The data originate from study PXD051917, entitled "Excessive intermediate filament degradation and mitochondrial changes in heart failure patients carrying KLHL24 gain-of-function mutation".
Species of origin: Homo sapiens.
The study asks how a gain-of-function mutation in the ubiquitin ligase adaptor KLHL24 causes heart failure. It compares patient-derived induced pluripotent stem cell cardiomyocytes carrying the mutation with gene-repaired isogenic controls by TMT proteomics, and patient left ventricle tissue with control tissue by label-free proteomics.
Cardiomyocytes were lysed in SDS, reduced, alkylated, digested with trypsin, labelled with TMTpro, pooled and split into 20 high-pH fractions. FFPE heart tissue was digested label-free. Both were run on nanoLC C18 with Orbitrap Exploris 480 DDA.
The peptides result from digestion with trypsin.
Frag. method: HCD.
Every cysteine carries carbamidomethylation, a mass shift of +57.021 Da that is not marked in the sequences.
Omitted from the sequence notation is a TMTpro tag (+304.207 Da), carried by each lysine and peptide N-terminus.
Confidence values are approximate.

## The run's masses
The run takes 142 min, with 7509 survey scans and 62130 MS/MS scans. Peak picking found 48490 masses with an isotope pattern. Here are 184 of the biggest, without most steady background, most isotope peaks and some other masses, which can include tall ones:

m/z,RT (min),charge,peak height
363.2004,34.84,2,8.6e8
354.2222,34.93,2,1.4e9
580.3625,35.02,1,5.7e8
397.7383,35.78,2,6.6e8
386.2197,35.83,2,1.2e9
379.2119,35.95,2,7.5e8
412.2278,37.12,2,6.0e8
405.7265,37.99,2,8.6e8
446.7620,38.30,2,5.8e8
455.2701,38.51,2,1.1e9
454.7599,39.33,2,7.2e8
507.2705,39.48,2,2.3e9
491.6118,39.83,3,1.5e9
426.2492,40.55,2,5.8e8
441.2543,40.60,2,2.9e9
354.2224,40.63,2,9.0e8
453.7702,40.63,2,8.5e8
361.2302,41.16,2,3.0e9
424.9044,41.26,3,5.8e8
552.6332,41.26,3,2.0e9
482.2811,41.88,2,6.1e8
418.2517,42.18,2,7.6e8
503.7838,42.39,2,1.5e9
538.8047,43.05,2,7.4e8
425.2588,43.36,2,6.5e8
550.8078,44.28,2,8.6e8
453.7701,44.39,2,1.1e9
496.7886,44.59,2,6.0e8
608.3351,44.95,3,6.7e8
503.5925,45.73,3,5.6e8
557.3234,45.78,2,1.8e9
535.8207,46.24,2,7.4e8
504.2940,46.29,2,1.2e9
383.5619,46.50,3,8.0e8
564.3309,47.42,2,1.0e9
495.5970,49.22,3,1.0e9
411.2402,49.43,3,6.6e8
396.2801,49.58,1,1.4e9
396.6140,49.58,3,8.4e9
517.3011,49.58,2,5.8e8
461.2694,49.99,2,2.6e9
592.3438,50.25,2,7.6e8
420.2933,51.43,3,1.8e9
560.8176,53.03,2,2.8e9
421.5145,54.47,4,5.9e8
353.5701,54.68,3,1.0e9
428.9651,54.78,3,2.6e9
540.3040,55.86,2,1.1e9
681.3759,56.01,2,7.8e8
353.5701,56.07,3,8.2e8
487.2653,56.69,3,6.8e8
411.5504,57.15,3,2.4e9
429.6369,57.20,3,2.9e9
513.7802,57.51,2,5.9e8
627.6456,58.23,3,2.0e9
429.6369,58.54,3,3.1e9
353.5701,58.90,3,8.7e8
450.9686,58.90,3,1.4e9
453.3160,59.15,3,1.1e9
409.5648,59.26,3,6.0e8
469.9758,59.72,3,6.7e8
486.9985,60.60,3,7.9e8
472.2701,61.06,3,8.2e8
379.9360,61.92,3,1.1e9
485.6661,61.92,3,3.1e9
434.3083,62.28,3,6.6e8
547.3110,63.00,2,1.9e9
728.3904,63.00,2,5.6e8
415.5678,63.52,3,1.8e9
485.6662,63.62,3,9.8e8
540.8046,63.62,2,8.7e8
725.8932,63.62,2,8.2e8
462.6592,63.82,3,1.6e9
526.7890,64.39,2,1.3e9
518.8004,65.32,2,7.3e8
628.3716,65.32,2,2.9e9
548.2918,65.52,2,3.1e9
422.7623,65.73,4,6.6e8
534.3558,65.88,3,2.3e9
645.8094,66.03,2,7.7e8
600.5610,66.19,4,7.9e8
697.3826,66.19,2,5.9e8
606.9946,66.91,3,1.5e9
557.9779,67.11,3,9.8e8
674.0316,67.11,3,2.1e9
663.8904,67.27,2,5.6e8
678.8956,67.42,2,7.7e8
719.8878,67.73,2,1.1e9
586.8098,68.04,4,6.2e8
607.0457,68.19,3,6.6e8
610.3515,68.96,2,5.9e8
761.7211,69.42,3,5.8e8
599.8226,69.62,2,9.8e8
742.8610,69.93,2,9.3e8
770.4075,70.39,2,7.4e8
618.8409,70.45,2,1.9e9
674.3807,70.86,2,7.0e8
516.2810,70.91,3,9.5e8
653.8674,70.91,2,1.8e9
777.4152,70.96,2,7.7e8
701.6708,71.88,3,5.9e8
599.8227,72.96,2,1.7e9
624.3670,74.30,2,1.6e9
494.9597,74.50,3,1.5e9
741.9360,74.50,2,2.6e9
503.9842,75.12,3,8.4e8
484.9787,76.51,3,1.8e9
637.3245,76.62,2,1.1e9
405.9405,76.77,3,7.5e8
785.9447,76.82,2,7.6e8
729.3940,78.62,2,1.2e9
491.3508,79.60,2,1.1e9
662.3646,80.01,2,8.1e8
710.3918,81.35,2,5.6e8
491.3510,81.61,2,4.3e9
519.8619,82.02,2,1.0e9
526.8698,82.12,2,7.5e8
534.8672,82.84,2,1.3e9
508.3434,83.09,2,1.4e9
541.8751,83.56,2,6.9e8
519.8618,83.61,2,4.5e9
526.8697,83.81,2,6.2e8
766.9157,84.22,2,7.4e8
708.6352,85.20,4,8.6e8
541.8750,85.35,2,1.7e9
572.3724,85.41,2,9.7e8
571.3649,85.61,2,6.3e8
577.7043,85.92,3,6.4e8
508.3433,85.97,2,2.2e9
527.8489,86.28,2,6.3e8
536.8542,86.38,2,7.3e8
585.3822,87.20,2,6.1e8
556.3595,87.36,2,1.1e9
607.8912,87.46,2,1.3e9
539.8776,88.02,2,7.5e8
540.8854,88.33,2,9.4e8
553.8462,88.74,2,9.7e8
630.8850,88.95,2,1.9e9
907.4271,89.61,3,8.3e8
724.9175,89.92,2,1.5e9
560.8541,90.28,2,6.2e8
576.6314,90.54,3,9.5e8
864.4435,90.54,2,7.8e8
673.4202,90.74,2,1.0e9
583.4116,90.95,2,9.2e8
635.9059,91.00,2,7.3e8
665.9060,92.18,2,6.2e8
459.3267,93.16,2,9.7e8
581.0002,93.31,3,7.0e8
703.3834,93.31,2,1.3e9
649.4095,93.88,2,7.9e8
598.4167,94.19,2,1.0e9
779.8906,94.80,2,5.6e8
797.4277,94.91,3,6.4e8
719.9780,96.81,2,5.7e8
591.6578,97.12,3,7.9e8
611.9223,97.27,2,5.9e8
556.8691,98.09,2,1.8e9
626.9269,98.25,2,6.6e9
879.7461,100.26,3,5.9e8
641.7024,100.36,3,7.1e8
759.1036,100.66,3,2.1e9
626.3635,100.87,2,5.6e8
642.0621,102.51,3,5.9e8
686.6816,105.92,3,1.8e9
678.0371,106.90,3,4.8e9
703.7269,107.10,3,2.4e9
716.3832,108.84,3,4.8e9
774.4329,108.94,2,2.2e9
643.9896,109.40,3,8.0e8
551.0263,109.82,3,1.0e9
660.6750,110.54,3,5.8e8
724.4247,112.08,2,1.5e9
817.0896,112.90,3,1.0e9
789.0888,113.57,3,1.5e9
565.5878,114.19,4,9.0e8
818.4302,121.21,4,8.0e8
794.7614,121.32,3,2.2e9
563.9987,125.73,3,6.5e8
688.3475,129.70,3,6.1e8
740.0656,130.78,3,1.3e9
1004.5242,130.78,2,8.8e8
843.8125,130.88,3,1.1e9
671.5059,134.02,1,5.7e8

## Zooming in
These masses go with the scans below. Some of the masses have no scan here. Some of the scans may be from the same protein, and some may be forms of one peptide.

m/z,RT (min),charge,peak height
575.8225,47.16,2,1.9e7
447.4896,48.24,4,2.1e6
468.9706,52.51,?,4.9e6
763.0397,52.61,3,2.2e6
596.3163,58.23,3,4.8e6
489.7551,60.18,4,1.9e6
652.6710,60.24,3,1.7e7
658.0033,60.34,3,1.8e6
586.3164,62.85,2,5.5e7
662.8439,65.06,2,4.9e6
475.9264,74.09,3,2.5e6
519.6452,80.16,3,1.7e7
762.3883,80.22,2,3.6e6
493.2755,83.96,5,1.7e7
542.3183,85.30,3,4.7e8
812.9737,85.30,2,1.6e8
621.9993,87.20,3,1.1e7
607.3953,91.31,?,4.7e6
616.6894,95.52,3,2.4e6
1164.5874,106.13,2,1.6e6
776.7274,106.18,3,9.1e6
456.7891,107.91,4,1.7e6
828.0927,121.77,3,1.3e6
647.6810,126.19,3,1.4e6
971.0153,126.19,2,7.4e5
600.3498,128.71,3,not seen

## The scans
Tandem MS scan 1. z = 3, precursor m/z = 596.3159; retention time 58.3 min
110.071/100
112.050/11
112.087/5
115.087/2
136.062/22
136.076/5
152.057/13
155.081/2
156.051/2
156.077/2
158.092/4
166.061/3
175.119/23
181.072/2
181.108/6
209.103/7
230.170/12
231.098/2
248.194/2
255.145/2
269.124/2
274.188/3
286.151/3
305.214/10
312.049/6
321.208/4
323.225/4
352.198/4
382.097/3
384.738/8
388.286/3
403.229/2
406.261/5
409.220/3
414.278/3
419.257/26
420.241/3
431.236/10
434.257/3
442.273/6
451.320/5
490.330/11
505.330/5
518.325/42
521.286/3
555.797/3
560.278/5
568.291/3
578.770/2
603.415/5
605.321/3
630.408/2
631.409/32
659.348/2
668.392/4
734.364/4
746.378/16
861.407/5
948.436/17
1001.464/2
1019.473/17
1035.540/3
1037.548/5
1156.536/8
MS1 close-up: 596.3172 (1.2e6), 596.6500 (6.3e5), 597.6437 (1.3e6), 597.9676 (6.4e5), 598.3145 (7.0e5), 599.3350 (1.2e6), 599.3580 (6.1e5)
Interpretation: NVIHASDSVEGAQR (high, 99%)
What each peak is: 110.07 -> H immonium; 518.33 -> b2; 631.41 -> b3; 419.26 -> b1; 175.12 -> y1; 948.44 -> y9; 1019.47 -> y10; 746.38 -> y7; 490.33 -> a2; 305.21 -> tag ion; 431.24 -> y4; 1156.54 -> y11; 384.74 -> b4^2+; 209.10 -> int HA; 181.11 -> int HA-28; 603.42 -> a3; 560.28 -> y5; 112.09 -> R-17 immonium; 861.41 -> y8; 158.09 -> y1-17; 409.22 -> int IHAS; 555.80 -> b8-18^2+; 286.15 -> y2-17; 521.29 -> b7^2+; 659.35 -> y6; 1001.46 -> y10-18; 578.77 -> y11^2+

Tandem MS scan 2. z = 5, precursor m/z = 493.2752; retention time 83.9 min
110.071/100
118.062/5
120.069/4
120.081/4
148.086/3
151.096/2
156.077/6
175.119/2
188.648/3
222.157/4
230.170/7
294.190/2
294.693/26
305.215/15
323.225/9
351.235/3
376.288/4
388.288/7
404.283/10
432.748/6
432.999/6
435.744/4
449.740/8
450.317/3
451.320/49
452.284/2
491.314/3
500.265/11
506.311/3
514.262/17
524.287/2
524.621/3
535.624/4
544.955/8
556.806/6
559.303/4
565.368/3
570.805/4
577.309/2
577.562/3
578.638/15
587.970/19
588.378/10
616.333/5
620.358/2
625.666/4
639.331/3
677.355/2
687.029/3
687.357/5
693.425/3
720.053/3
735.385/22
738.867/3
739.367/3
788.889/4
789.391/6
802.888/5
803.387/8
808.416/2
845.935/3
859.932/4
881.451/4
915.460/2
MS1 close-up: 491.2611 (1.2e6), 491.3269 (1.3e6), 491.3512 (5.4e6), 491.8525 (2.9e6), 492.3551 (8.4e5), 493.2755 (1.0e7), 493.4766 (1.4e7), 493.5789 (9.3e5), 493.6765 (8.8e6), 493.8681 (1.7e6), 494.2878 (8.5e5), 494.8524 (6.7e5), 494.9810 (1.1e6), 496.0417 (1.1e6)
Interpretation: VSEDERDRVLEELHK (high, 99%)
What each peak is: 110.07 -> H immonium; 451.32 -> y1; 294.69 -> y2^2+; 735.39 -> b4; 587.97 -> b12^3+; 305.22 -> tag ion; 404.28 -> b1; 588.38 -> y2; 544.96 -> b11^3+; 687.36 -> b9-17^2+; 625.67 -> b13^3+; 881.45 -> b12^2+; 376.29 -> a1; 491.31 -> b2; 687.03 -> y14^3+; 351.24 -> y3^2+; 620.36 -> b3; 808.42 -> b11-17^2+

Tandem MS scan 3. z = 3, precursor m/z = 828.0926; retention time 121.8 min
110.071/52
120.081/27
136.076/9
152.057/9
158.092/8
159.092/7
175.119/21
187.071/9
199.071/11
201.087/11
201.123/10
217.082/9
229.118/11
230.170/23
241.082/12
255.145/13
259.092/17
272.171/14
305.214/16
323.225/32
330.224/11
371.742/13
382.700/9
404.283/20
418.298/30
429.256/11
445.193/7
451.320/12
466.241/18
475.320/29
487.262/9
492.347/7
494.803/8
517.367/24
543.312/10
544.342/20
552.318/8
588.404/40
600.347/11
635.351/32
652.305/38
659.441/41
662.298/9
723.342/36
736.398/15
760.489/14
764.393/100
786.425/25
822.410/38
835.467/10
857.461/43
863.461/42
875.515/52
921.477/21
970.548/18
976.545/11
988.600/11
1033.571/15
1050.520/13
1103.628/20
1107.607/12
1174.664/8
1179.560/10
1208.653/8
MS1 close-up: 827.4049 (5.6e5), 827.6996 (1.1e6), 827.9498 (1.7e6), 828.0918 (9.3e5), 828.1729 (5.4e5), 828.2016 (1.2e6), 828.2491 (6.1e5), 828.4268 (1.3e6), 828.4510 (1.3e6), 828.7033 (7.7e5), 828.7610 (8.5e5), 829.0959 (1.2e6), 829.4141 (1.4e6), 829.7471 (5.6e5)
Interpretation: VLAATDLDAEEEVVAGEFGSR (high, 99%)
What each peak is: 875.52 -> b6; 659.44 -> b4; 588.40 -> b3; 652.31 -> y6; 822.41 -> y8; 723.34 -> y7; 120.08 -> F immonium; 517.37 -> b2; 175.12 -> y1; 921.48 -> y9; 404.28 -> b1; 1103.63 -> b8; 466.24 -> y4; 305.21 -> tag ion; 760.49 -> b5; 1050.52 -> y10; 988.60 -> b7; 1179.56 -> y11; 1174.66 -> b9; 158.09 -> y1-17; 445.19 -> int TDLD

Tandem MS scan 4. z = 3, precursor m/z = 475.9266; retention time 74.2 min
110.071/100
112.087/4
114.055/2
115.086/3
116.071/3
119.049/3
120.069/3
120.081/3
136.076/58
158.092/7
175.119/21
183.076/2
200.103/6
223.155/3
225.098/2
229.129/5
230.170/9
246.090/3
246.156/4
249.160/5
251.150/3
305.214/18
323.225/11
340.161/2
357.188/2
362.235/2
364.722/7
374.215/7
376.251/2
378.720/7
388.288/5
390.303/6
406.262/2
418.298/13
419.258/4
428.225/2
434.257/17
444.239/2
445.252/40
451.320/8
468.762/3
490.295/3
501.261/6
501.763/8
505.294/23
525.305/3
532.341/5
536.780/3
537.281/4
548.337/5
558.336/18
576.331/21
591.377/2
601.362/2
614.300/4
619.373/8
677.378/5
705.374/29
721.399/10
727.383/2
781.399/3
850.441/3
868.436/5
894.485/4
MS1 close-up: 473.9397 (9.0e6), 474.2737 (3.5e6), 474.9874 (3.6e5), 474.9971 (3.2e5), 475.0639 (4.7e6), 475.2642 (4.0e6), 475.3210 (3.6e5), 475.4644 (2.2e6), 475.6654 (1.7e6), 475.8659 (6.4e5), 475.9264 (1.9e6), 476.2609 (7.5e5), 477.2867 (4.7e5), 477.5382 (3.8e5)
Interpretation: EAAEYIAQAR (high, 99%)
What each peak is: 136.08 -> Y immonium; 445.25 -> y4; 705.37 -> b4; 505.29 -> b2; 175.12 -> y1; 576.33 -> b3; 305.21 -> tag ion; 558.34 -> y5; 434.26 -> b1; 721.40 -> y6; 158.09 -> y1-17; 374.22 -> y3; 200.10 -> int AQ; 548.34 -> a3; 229.13 -> y2-17; 677.38 -> a4; 868.44 -> b5; 112.09 -> R-17 immonium; 246.16 -> y2; 850.44 -> y7; 406.26 -> a1; 428.23 -> y4-17; 357.19 -> y3-17

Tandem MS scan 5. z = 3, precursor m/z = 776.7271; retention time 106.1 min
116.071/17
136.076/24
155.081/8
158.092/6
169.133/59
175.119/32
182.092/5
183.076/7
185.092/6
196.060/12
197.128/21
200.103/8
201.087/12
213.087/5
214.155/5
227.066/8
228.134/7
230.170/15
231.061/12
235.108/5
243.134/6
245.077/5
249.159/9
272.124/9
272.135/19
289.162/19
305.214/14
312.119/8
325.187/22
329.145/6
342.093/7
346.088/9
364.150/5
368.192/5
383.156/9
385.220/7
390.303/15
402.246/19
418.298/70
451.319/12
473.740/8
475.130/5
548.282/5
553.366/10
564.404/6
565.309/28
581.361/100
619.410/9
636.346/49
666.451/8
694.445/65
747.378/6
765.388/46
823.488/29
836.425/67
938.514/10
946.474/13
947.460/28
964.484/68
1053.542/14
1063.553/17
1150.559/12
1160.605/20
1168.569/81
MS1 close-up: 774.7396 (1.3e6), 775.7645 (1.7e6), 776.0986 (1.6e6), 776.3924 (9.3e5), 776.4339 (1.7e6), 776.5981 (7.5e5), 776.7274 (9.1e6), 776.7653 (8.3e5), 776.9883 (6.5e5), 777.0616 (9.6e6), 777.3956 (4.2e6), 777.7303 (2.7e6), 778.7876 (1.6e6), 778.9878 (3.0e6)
Interpretation: LYLEDDDPVQAEAYINR (high, 99%)
What each peak is: 581.36 -> b2; 1168.57 -> b7; 418.30 -> b1; 964.48 -> y8; 836.43 -> y7; 694.45 -> b3; 169.13 -> int PV-28; 636.35 -> y5; 765.39 -> y6; 175.12 -> y1; 823.49 -> b4; 565.31 -> y4; 947.46 -> y8-17; 136.08 -> Y immonium; 325.19 -> int PVQ; 197.13 -> int PV; 1160.61 -> y10; 402.25 -> y3; 289.16 -> y2; 272.14 -> y2-17; 1063.55 -> y9; 390.30 -> a1; 1053.54 -> b6; 305.21 -> tag ion; 946.47 -> y8-18; 201.09 -> int AE; 1150.56 -> b7-18; 231.06 -> int DD; 938.51 -> b5; 553.37 -> a2; 346.09 -> int DDD; 272.12 -> int AEA; 666.45 -> a3; 200.10 -> int QA; 473.74 -> y8-18^2+; 227.07 -> int ED-18; 228.13 -> int VQ; 385.22 -> y3-17; 183.08 -> int AE-18; 185.09 -> int DP-28; 329.15 -> int QAE; 243.13 -> int LE; 747.38 -> y6-18; 158.09 -> y1-17; 235.11 -> int AY; 245.08 -> int ED; 548.28 -> y4-17; 213.09 -> int DP; 475.13 -> int EDDD; 364.15 -> int EAY

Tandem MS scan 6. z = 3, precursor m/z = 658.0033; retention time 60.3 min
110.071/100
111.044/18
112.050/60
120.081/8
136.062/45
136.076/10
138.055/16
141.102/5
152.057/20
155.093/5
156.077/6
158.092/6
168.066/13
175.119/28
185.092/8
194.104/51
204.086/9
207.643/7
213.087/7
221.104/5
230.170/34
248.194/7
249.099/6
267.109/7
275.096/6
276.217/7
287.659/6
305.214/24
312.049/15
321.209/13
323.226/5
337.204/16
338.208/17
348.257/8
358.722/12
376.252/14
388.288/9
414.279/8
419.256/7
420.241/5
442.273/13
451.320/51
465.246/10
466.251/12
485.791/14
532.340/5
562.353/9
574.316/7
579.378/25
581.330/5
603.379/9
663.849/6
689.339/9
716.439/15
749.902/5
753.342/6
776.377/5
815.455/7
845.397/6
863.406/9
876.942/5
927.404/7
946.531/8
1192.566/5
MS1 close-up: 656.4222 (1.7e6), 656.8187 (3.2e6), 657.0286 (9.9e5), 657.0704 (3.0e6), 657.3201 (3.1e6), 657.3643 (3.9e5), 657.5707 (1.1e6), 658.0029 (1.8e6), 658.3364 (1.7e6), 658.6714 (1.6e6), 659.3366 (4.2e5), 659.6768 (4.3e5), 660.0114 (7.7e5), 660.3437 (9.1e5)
Interpretation: AM[+15.9949]DDSSVTEHQK (high, 99%)
What each peak is: 110.07 -> H immonium; 451.32 -> y1; 579.38 -> y2; 305.21 -> tag ion; 716.44 -> y3; 376.25 -> b1; 358.72 -> y3^2+; 863.41 -> b6-64; 689.34 -> b4-64; 562.35 -> y2-17; 946.53 -> y5; 348.26 -> a1; 574.32 -> b3-64; 927.40 -> b6; 753.34 -> b4; 776.38 -> b5-64; 1192.57 -> b9-64

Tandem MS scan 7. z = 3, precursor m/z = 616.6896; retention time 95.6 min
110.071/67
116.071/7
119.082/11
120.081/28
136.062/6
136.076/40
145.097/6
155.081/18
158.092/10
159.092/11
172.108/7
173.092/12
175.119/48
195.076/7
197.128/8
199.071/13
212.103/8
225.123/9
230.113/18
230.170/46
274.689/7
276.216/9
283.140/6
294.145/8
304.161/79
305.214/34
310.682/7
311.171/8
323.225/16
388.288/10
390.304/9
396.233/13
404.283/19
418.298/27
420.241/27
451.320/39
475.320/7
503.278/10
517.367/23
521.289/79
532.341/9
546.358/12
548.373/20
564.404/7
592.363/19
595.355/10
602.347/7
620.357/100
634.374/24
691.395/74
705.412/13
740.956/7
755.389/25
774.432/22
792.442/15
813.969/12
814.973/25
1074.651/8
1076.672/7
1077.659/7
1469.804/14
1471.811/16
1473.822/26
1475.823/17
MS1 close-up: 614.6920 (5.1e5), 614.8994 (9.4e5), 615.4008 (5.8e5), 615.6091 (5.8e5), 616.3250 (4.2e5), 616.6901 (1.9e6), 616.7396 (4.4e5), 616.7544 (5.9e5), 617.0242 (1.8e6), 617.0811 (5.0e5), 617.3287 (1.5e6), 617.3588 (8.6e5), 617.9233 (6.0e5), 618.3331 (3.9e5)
Interpretation: M[+15.9949]LATLFKDER (low, 55%)
What each peak is: 304.16 -> y2; 175.12 -> y1; 305.21 -> tag ion; 120.08 -> F immonium; 595.36 -> precursor-64^3+; 158.09 -> y1-17

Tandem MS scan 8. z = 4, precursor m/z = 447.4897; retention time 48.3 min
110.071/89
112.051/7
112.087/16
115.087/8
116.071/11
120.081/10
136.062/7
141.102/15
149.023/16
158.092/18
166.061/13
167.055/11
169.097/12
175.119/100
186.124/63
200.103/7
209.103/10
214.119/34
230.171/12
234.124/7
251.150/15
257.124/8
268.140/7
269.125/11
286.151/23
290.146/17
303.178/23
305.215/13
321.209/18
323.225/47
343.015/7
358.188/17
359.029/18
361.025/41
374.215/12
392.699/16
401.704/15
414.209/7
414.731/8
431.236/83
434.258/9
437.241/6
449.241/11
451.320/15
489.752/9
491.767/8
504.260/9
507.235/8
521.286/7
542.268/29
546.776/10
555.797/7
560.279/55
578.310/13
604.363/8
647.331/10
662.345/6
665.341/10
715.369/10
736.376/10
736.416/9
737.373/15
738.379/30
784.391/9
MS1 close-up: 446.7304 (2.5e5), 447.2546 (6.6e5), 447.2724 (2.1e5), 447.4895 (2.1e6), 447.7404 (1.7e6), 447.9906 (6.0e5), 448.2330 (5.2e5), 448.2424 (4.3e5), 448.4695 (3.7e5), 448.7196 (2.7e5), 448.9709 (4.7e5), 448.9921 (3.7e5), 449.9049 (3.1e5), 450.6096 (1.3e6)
The same neutral mass as scan 1, at another charge, but 10 min earlier. The peaks in common include that scan's b7^2+, y1, y4 and y5.
Interpretation: NVIHASDSVEGAQR (fairly high, 90%)
What each peak is: 175.12 -> y1; 110.07 -> H immonium; 431.24 -> y4; 560.28 -> y5; 542.27 -> y5-18; 303.18 -> y2; 286.15 -> y2-17; 158.09 -> y1-17; 112.09 -> R-17 immonium; 305.22 -> tag ion; 374.22 -> y3; 257.12 -> int GAQ; 555.80 -> b8-18^2+; 521.29 -> b7^2+; 414.21 -> y4-17

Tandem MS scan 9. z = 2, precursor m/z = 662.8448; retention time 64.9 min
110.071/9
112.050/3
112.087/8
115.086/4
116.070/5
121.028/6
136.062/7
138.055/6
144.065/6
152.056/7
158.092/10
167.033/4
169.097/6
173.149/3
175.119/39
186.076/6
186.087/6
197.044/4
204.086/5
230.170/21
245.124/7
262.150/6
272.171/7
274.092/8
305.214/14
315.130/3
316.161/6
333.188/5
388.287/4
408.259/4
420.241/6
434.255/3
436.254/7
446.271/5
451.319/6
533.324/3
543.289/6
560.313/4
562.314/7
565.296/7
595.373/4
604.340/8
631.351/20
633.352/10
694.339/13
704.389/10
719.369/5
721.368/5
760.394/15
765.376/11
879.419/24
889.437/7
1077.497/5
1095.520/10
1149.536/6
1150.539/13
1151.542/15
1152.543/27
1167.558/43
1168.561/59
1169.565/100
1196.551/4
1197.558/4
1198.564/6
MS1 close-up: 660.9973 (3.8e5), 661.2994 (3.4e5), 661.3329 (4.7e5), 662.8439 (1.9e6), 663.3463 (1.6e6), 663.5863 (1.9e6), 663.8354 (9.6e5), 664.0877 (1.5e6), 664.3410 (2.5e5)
Interpretation: MEEANLASR (high, 99%)
What each peak is: 175.12 -> y1; 879.42 -> b5; 631.35 -> y6; 760.39 -> y7; 305.21 -> tag ion; 694.34 -> b3; 765.38 -> b4; 158.09 -> y1-17; 112.09 -> R-17 immonium; 436.25 -> b1; 889.44 -> y8; 245.12 -> y2-17; 565.30 -> b2; 262.15 -> y2; 543.29 -> y5-17; 316.16 -> y3-17; 446.27 -> y4; 333.19 -> y3; 560.31 -> y5; 408.26 -> a1; 315.13 -> int EAN

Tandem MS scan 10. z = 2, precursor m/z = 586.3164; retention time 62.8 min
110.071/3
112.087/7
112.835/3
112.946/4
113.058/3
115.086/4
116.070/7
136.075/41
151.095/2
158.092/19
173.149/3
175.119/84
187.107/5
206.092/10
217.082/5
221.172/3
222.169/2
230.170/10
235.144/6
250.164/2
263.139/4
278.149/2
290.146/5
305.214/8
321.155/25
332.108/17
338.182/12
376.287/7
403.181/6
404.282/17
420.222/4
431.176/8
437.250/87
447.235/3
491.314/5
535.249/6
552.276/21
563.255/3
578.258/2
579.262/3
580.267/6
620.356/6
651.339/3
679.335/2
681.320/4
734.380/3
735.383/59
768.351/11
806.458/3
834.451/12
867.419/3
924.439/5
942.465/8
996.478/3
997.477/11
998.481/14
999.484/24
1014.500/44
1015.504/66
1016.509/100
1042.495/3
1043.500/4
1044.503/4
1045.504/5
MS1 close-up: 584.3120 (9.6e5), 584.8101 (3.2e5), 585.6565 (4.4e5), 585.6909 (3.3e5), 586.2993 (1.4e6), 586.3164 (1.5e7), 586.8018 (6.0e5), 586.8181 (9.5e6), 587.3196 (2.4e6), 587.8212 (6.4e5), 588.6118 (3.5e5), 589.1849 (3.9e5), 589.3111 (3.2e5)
Interpretation: VSEDVYR (high, 99%)
What each peak is: 437.25 -> y3; 175.12 -> y1; 735.38 -> b4; 136.08 -> Y immonium; 321.16 -> y2-17; 552.28 -> y4; 158.09 -> y1-17; 332.11 -> int SED; 404.28 -> b1; 338.18 -> y2; 834.45 -> b5; 768.35 -> y6; 305.21 -> tag ion; 431.18 -> int SEDV; 112.09 -> R-17 immonium; 376.29 -> a1; 620.36 -> b3; 235.14 -> int VY-28; 535.25 -> y4-17; 491.31 -> b2; 217.08 -> int SE; 263.14 -> int VY; 420.22 -> y3-17; 681.32 -> y5; 806.46 -> a5

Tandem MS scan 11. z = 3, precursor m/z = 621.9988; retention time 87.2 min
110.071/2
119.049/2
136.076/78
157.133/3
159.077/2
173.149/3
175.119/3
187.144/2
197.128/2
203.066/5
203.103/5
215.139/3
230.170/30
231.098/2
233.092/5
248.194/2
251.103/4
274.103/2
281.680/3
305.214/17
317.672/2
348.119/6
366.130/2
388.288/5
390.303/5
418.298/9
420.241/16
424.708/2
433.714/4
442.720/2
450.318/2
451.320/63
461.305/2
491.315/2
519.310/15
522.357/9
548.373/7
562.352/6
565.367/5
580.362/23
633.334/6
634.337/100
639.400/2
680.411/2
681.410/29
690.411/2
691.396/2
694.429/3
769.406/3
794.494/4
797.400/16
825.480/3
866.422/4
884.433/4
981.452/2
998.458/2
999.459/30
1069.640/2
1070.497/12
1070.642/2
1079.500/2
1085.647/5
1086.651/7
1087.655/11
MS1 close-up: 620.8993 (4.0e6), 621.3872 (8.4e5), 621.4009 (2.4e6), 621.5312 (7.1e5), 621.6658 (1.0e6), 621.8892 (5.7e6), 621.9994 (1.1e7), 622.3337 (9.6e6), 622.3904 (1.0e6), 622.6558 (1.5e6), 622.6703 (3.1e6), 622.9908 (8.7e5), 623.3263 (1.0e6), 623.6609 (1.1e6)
Interpretation: DVDYSDALTEK (high, 99%)
What each peak is: 634.34 -> b3; 136.08 -> Y immonium; 451.32 -> y1; 999.46 -> b6; 681.41 -> y3; 580.36 -> y2; 305.21 -> tag ion; 797.40 -> b4; 420.24 -> b1; 519.31 -> b2; 1070.50 -> b7; 562.35 -> y2-18; 348.12 -> int DYS-18; 203.07 -> int SD; 233.09 -> int YS-18; 203.10 -> int TE-28; 794.49 -> y4; 866.42 -> b5-18; 251.10 -> int YS; 884.43 -> b5; 215.14 -> int LT; 769.41 -> a4; 281.68 -> y2-18^2+; 187.14 -> int LT-28; 197.13 -> int LT-18; 366.13 -> int DYS; 491.32 -> a2; 231.10 -> int TE; 981.45 -> b6-18; 274.10 -> int SDA

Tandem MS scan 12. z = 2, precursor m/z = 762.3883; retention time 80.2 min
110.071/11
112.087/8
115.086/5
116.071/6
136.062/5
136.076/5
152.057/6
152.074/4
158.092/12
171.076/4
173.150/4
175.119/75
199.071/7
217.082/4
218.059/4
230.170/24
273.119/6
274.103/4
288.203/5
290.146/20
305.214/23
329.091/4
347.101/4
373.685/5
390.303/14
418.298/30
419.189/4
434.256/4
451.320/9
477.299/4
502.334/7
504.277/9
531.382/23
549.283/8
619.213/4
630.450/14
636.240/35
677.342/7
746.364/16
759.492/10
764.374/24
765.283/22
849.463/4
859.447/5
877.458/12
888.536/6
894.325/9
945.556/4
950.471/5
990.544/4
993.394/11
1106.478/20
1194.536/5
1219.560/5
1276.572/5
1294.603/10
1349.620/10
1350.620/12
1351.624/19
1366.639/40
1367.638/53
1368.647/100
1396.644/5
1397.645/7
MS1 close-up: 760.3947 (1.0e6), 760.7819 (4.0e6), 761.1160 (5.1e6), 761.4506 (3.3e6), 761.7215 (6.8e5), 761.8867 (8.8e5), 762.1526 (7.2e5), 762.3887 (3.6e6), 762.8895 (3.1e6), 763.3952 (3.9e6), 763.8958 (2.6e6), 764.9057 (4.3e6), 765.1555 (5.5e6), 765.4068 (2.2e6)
Interpretation: LLVEEGCEDR (high, 99%)
What each peak is: 175.12 -> y1; 636.24 -> y5; 418.30 -> b1; 531.38 -> b2; 305.21 -> tag ion; 765.28 -> y6; 290.15 -> y2; 1106.48 -> y9; 390.30 -> a1; 630.45 -> b3; 158.09 -> y1-17; 993.39 -> y8; 759.49 -> b4; 894.33 -> y7; 112.09 -> R-17 immonium; 273.12 -> y2-17; 888.54 -> b5; 329.09 -> int EGC-18; 945.56 -> b6; 419.19 -> y3; 347.10 -> int EGC; 619.21 -> y5-17

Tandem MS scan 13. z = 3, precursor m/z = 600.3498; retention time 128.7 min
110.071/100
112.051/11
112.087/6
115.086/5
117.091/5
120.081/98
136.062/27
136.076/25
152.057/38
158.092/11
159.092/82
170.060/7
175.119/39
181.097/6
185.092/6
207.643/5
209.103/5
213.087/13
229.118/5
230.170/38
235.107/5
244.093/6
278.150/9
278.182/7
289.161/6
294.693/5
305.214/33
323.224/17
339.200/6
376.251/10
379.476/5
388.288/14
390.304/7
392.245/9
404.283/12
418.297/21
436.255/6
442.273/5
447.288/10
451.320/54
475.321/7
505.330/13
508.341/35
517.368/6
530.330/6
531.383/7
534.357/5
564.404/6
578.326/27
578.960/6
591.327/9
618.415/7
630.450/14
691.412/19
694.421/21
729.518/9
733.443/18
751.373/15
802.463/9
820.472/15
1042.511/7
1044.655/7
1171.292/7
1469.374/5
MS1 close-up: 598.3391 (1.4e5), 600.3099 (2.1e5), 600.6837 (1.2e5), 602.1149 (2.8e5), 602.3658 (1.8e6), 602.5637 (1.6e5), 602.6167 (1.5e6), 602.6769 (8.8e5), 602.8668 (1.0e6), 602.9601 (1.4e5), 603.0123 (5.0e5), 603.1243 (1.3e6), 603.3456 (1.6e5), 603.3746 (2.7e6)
Interpretation: SILDSWVWGK (high, 99%)
What each peak is: 159.09 -> W immonium; 451.32 -> y1; 508.34 -> y2; 305.21 -> tag ion; 694.42 -> y3; 733.44 -> b4; 820.47 -> b5; 505.33 -> b2; 802.46 -> b5-18; 392.25 -> b1; 618.42 -> b3; 339.20 -> y3-17^2+

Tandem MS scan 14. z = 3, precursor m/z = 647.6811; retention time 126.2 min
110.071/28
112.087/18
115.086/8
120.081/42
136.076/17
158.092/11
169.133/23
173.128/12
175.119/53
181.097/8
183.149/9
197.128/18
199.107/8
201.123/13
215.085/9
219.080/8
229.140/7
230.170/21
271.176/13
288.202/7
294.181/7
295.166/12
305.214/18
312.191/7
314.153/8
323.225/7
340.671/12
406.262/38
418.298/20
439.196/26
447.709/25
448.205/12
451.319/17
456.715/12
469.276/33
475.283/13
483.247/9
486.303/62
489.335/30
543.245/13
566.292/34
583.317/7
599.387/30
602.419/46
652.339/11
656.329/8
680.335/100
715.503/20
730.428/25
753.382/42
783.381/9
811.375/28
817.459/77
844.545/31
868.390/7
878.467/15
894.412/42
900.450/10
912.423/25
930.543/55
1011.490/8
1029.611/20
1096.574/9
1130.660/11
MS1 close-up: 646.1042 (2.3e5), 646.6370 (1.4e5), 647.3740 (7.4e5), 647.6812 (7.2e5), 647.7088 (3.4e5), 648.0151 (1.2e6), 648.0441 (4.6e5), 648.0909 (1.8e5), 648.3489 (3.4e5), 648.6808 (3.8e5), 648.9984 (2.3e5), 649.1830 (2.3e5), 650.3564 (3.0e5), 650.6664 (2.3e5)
Interpretation: TCNMTVLSMLPTLR (high, 99%)
What each peak is: 680.34 -> b3; 817.46 -> y7; 486.30 -> y4; 930.54 -> y8; 175.12 -> y1; 894.41 -> b5-18; 406.26 -> b1; 566.29 -> b2; 469.28 -> y4-17; 599.39 -> y5; 811.38 -> b4; 912.42 -> b5; 730.43 -> y6; 1029.61 -> y9; 305.21 -> tag ion; 112.09 -> R-17 immonium; 201.12 -> int TV; 271.18 -> y2-17; 173.13 -> int TV-28; 158.09 -> y1-17; 652.34 -> a3; 1130.66 -> y10; 783.38 -> a4; 219.08 -> int SM; 199.11 -> int PT; 181.10 -> int PT-18; 1011.49 -> b6; 294.18 -> int LPT-18; 312.19 -> int LPT; 288.20 -> y2
Probably mixed in: LALLEPVFPIACHR, 3+, precursor 647.38. Ions: 489.34 -> b2; 543.25 -> y4; 602.42 -> b3; 656.33 -> y5; 715.50 -> b4; 753.38 -> y6; 844.55 -> b5; 900.45 -> y7; 1096.57 -> y9

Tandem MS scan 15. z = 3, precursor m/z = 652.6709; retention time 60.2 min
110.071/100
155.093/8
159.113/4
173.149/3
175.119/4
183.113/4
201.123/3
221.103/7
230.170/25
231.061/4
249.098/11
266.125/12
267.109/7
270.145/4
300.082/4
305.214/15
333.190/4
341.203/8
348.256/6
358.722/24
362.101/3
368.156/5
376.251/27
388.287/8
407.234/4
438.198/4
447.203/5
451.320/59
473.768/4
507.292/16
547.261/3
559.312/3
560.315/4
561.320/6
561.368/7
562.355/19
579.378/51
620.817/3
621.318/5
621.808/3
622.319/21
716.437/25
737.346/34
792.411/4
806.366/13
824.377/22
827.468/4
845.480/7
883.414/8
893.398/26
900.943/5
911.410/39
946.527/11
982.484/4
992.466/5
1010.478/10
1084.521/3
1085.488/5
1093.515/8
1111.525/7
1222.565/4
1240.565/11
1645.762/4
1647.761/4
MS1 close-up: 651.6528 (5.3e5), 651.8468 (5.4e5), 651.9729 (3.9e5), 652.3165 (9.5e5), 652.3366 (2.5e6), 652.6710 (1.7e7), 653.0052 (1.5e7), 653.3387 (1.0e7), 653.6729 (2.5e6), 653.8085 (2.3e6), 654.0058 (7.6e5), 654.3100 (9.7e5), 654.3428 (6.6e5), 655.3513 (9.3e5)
Compared with scan 6, the neutral mass is about 16.00 Da lighter. The peaks in common include scan 6's b1, y1, y2, y3, y3^2+ and y5. Shifted by that mass: scan 6's b4 to 737.35, b6 to 911.41.
Interpretation: AMDDSSVTEHQK (high, 99%)
What each peak is: 110.07 -> H immonium; 451.32 -> y1; 579.38 -> y2; 911.41 -> b6; 737.35 -> b4; 376.25 -> b1; 893.40 -> b6-18; 716.44 -> y3; 358.72 -> y3^2+; 824.38 -> b5; 622.32 -> b3; 562.36 -> y2-17; 507.29 -> b2; 305.21 -> tag ion; 806.37 -> b5-18; 266.13 -> int HQ; 946.53 -> y5; 249.10 -> int EH-18; 1240.57 -> b9; 1010.48 -> b7; 1093.52 -> b8-18; 883.41 -> a6; 267.11 -> int EH; 561.37 -> y2-18; 1111.53 -> b8; 845.48 -> y4; 348.26 -> a1; 368.16 -> int TEH; 992.47 -> b7-18; 982.48 -> a7; 231.06 -> int DD; 827.47 -> y4-18; 1222.57 -> b9-18; 183.11 -> int VT-18; 473.77 -> y5^2+; 362.10 -> int MDD; 201.12 -> int VT

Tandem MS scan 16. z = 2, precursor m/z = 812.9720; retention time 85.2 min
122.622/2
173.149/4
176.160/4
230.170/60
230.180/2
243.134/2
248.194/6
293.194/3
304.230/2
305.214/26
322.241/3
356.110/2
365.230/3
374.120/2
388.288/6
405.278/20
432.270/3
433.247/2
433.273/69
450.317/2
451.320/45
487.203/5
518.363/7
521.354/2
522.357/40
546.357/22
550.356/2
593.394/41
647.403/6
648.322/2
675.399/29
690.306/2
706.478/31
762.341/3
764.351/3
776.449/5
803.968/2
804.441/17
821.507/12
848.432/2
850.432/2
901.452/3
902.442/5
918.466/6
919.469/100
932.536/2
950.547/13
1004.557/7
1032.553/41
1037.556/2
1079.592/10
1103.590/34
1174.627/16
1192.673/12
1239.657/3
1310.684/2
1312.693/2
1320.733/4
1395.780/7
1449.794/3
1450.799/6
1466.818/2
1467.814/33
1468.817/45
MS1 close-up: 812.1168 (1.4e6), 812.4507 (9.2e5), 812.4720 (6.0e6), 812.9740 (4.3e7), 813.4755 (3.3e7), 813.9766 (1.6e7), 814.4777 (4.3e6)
Interpretation: QLEEDIAAK (high, 99%)
What each peak is: 919.47 -> b5; 433.27 -> b1; 451.32 -> y1; 1032.55 -> b6; 593.39 -> y3; 522.36 -> y2; 1103.59 -> b7; 706.48 -> y4; 675.40 -> b3; 305.21 -> tag ion; 546.36 -> b2; 405.28 -> a1; 804.44 -> b4; 1174.63 -> b8; 950.55 -> y6; 821.51 -> y5; 1192.67 -> y8; 1079.59 -> y7; 518.36 -> a2; 1004.56 -> a6; 647.40 -> a3; 776.45 -> a4; 487.20 -> int LEED; 902.44 -> b5-17; 901.45 -> b5-18; 932.54 -> y6-18; 243.13 -> int LE; 374.12 -> int EED; 803.97 -> precursor-18^2+; 356.11 -> int EED-18

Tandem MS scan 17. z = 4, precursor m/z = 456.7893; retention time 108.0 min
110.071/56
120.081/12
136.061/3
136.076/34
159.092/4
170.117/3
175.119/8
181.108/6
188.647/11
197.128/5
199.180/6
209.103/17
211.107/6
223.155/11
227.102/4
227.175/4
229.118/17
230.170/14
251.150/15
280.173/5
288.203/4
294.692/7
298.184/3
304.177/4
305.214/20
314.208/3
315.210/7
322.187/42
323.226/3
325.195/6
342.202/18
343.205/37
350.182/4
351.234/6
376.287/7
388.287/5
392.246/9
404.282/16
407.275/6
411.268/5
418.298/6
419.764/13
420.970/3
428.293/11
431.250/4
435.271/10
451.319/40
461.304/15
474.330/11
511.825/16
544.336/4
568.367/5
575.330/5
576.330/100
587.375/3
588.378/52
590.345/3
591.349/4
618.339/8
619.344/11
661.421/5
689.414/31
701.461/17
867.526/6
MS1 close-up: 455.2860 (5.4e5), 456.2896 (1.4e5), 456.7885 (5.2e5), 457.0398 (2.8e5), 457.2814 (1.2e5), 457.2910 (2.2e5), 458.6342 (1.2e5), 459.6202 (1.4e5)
Interpretation: VGDLILAHLHK (high, 99%)
What each peak is: 576.33 -> b3; 110.07 -> H immonium; 588.38 -> y2; 322.19 -> int LAH; 451.32 -> y1; 689.41 -> b4; 305.21 -> tag ion; 342.20 -> int DLI; 209.10 -> int AH; 229.12 -> int DL; 701.46 -> y3; 404.28 -> b1; 511.83 -> y6^2+; 461.30 -> b2; 251.15 -> int HL; 419.76 -> y4^2+; 223.16 -> int HL-28; 435.27 -> int ILAH; 376.29 -> a1; 294.69 -> y2^2+; 351.23 -> y3^2+; 181.11 -> int AH-28; 199.18 -> int LI-28; 661.42 -> a4; 568.37 -> y7^2+; 227.18 -> int LI

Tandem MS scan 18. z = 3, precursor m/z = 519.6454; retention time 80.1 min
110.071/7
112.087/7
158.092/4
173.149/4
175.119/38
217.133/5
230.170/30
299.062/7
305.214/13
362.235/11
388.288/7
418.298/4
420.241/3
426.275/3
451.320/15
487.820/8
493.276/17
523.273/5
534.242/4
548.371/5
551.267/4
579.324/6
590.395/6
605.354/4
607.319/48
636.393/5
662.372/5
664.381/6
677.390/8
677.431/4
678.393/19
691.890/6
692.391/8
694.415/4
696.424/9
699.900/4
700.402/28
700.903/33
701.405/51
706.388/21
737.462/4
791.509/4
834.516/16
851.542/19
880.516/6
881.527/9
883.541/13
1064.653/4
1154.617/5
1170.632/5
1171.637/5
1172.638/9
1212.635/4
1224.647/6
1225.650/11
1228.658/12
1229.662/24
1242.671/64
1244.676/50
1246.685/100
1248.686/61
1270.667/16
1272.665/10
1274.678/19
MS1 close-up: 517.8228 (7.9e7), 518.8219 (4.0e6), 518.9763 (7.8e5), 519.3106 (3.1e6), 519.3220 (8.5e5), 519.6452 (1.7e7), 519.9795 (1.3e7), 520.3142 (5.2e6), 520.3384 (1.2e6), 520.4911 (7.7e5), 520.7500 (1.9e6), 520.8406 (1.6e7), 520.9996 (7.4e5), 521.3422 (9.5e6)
Interpretation: GMNVPFKR (high, 99%)
What each peak is: 607.32 -> b3; 175.12 -> y1; 706.39 -> b4; 851.54 -> y4; 678.39 -> a4; 493.28 -> b2; 834.52 -> y4-17; 305.21 -> tag ion; 362.24 -> b1; 112.09 -> R-17 immonium; 590.40 -> y2-17; 579.32 -> a3; 1064.65 -> y6; 737.46 -> y3-17; 158.09 -> y1-17; 677.43 -> int PFK; 426.28 -> y4^2+

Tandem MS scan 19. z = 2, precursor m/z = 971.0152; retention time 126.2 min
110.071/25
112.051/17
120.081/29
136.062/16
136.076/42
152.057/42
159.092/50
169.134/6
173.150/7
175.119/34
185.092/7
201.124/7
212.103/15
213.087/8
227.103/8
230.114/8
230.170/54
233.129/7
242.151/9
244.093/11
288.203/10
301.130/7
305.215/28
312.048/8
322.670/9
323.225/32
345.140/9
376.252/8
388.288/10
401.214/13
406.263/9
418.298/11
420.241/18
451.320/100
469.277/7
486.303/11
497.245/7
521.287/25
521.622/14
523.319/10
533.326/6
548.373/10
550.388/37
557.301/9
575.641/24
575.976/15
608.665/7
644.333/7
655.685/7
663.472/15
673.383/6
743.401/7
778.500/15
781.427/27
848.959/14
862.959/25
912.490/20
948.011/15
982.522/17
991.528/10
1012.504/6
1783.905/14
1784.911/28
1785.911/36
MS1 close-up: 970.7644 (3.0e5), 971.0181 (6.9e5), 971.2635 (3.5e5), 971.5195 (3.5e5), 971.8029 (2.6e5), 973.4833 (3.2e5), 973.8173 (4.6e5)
Same neutral mass as scan 14, at another charge and at about the same time. The peaks in common include scan 14's b1, y1, y2 and y4.
Interpretation: TCNMTVLSMLPTLR (fairly high, 90%)
What each peak is: 175.12 -> y1; 305.22 -> tag ion; 486.30 -> y4; 288.20 -> y2; 406.26 -> b1; 469.28 -> y4-17

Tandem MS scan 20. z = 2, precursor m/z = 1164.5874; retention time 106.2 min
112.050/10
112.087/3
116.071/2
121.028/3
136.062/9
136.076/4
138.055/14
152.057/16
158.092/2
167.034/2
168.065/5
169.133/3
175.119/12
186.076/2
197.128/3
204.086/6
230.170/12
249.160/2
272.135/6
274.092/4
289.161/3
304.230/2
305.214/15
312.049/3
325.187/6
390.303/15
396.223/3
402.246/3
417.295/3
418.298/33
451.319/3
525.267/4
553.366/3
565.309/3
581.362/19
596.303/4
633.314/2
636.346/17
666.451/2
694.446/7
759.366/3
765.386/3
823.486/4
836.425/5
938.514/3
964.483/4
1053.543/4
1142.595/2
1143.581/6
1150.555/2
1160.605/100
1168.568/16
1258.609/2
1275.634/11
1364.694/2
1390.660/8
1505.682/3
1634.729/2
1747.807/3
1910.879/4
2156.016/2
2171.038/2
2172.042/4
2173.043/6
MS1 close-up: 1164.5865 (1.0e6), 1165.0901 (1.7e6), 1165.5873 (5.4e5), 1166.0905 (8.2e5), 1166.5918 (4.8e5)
The same neutral mass as scan 5, in a different charge state and at about the same time. Recurring here: scan 5's y2, y3, y4, y5, y6, y7, y8 and y10.
Interpretation: LYLEDDDPVQAEAYINR (high, 99%)
What each peak is: 1160.61 -> y10; 418.30 -> b1; 581.36 -> b2; 636.35 -> y5; 1168.57 -> b7; 390.30 -> a1; 305.21 -> tag ion; 175.12 -> y1; 1275.63 -> y11; 1390.66 -> y12; 694.45 -> b3; 1143.58 -> y10-17; 272.14 -> y2-17; 325.19 -> int PVQ; 836.43 -> y7; 964.48 -> y8; 596.30 -> int PVQAEA; 823.49 -> b4; 1053.54 -> b6; 136.08 -> Y immonium; 525.27 -> int PVQAE; 1910.88 -> y16; 289.16 -> y2; 565.31 -> y4; 1505.68 -> y13; 553.37 -> a2; 402.25 -> y3; 938.51 -> b5; 112.09 -> R-17 immonium; 169.13 -> int PV-28; 197.13 -> int PV; 1747.81 -> y15; 765.39 -> y6; 396.22 -> int PVQA; 666.45 -> a3; 158.09 -> y1-17; 1364.69 -> b9; 1142.60 -> y10-18; 1150.56 -> b7-18; 1634.73 -> y14; 1258.61 -> y11-17

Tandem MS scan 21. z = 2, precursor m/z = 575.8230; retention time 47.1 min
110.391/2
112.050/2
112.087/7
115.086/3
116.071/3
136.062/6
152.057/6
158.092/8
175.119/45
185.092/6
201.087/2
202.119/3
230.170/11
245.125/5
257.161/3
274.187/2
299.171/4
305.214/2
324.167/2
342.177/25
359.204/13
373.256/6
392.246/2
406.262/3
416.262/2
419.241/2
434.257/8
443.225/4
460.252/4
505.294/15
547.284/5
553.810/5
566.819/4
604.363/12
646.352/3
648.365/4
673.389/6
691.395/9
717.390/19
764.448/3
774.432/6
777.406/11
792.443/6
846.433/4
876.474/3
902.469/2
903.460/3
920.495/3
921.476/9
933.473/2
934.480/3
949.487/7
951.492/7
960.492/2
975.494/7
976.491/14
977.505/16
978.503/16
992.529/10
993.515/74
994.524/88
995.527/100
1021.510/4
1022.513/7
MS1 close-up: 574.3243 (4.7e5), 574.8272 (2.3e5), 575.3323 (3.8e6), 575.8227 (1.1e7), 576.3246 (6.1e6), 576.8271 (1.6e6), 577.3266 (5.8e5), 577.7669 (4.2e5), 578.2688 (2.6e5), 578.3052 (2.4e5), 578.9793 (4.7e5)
Interpretation: EAVSTPSR (high, 99%)
What each peak is: 175.12 -> y1; 342.18 -> y3-17; 717.39 -> y7; 505.29 -> b2; 359.20 -> y3; 604.36 -> b3; 691.40 -> b4; 158.09 -> y1-17; 434.26 -> b1; 112.09 -> R-17 immonium; 792.44 -> b5; 673.39 -> b4-18; 774.43 -> b5-18; 245.13 -> y2-17; 547.28 -> y5; 460.25 -> y4; 566.82 -> precursor-18^2+; 443.23 -> y4-17; 646.35 -> y6; 764.45 -> a5; 406.26 -> a1; 305.21 -> tag ion

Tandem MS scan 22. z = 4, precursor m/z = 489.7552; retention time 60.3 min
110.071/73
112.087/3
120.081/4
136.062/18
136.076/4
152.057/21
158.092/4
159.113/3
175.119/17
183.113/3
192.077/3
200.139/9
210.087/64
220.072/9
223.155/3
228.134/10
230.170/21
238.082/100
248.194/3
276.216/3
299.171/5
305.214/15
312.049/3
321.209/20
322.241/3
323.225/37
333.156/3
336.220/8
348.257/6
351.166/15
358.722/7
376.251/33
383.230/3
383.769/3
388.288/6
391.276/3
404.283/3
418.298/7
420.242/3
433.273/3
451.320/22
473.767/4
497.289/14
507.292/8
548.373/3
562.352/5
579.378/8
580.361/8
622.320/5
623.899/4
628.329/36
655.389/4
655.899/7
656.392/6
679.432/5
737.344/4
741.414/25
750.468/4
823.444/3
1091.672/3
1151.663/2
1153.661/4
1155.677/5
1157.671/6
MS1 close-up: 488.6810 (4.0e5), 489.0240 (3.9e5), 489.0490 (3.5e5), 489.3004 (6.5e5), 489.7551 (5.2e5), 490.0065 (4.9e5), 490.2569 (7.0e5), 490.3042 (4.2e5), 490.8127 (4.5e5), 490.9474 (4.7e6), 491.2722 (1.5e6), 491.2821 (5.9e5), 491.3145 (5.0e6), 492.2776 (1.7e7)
Same neutral mass as scan 15, at another charge and at about the same time. Shared peaks include that scan's b1, b2, b3, b4, y1, y2, y3^2+ and y5^2+.
Interpretation: AMDDSSVTEHQK (high, 99%)
What each peak is: 110.07 -> H immonium; 376.25 -> b1; 451.32 -> y1; 305.21 -> tag ion; 579.38 -> y2; 507.29 -> b2; 358.72 -> y3^2+; 348.26 -> a1; 562.35 -> y2-17; 622.32 -> b3; 737.34 -> b4; 473.77 -> y5^2+

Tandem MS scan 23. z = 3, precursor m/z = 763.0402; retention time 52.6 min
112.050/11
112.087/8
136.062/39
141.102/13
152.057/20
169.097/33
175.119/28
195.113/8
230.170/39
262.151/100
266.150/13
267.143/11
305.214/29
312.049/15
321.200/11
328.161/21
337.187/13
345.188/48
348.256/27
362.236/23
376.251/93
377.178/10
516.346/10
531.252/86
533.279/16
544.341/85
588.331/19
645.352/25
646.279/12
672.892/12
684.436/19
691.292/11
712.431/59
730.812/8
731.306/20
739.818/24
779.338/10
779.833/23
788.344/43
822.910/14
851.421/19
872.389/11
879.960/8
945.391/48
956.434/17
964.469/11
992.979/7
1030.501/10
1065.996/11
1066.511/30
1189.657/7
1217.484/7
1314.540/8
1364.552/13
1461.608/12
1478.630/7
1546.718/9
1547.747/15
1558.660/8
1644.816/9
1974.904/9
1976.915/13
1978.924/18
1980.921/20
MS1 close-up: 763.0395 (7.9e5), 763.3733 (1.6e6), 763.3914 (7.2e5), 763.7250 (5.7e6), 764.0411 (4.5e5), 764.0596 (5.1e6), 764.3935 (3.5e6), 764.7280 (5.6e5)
Interpretation: APAPAPPPSGSTSCGDRDSR (fairly high, 90%)
What each peak is: 262.15 -> y2; 376.25 -> b1; 544.34 -> b3; 712.43 -> b5; 788.34 -> y15^2+; 169.10 -> int PA; 305.21 -> tag ion; 175.12 -> y1; 348.26 -> a1; 739.82 -> y14^2+; 779.83 -> y15-17^2+; 731.31 -> y14-17^2+; 684.44 -> a5; 956.43 -> y19^2+; 533.28 -> y4; 141.10 -> int PA-28; 1364.55 -> y13-17; 337.19 -> int PAPA; 266.15 -> int PAP; 1461.61 -> y14-17; 267.14 -> y4^2+; 872.39 -> y17^2+; 691.29 -> y13^2+; 779.34 -> y15-18^2+; 516.35 -> a3; 377.18 -> y3; 730.81 -> y14-18^2+; 1558.66 -> y15-17; 112.09 -> R-17 immonium; 195.11 -> int PP; 1478.63 -> y14

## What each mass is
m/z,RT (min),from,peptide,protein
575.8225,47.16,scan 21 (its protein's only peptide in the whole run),EAVSTPSR,CCDC50 (rests on one peptide)
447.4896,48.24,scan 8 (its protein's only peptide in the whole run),NVIHASDSVEGAQR,NME4 (rests on one peptide)
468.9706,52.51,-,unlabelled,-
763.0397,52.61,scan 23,APAPAPPPSGSTSCGDRDSR,SCAF1
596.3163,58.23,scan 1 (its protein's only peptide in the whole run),NVIHASDSVEGAQR,NME4 (rests on one peptide)
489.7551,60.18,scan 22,AMDDSSVTEHQK,CRAT
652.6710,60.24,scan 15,AMDDSSVTEHQK,CRAT
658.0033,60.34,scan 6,AM[+15.9949]DDSSVTEHQK,CRAT
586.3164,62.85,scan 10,VSEDVYR,CRAT
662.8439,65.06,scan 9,MEEANLASR,SCAF1
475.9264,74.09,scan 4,EAAEYIAQAR,PEX3
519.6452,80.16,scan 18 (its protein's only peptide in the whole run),GMNVPFKR,LAMTOR4 (rests on one peptide)
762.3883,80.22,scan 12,LLVEEGCEDR,PTER
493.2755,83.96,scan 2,VSEDERDRVLEELHK,TPM1
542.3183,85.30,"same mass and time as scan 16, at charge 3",QLEEDIAAK,TPM1
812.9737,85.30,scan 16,QLEEDIAAK,TPM1
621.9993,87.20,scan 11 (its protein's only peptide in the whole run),DVDYSDALTEK,SMARCA2 (rests on one peptide)
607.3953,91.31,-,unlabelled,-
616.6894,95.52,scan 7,M[+15.9949]LATLFKDER (uncertain),"COPS4, if the peptide is right"
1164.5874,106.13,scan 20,LYLEDDDPVQAEAYINR,COPS4
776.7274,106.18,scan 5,LYLEDDDPVQAEAYINR,COPS4
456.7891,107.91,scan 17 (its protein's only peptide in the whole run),VGDLILAHLHK,GLE1 (rests on one peptide)
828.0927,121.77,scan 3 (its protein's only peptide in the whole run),VLAATDLDAEEEVVAGEFGSR,ERCC3 (rests on one peptide)
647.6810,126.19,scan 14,TCNMTVLSMLPTLR,PEX3
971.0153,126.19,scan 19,TCNMTVLSMLPTLR,PEX3
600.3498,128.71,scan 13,SILDSWVWGK,HERC2

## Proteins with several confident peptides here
- Scans 2 and 16: 2 peptides of Isoform 6 of Tropomyosin alpha-1 chain (TPM1, P09493-6). These scans cover residues 38-46 and 52-66 of its 284 residues.
- Scans 4, 14 and 19: 2 peptides of Peroxisomal biogenesis factor 3 (PEX3, P56589). These scans cover residues 44-53 and 64-77 of its 373 residues.
- Scans 6, 10, 15 and 22: 2 peptides of Carnitine O-acetyltransferase (CRAT, P43155). These scans cover residues 295-301 and 481-492 of its 626 residues.
- Scans 9 and 23: 2 peptides of Splicing factor, arginine/serine-rich 19 (SCAF1, Q9H7N4). These scans cover residues 662-681 and 1113-1121 of its 1312 residues.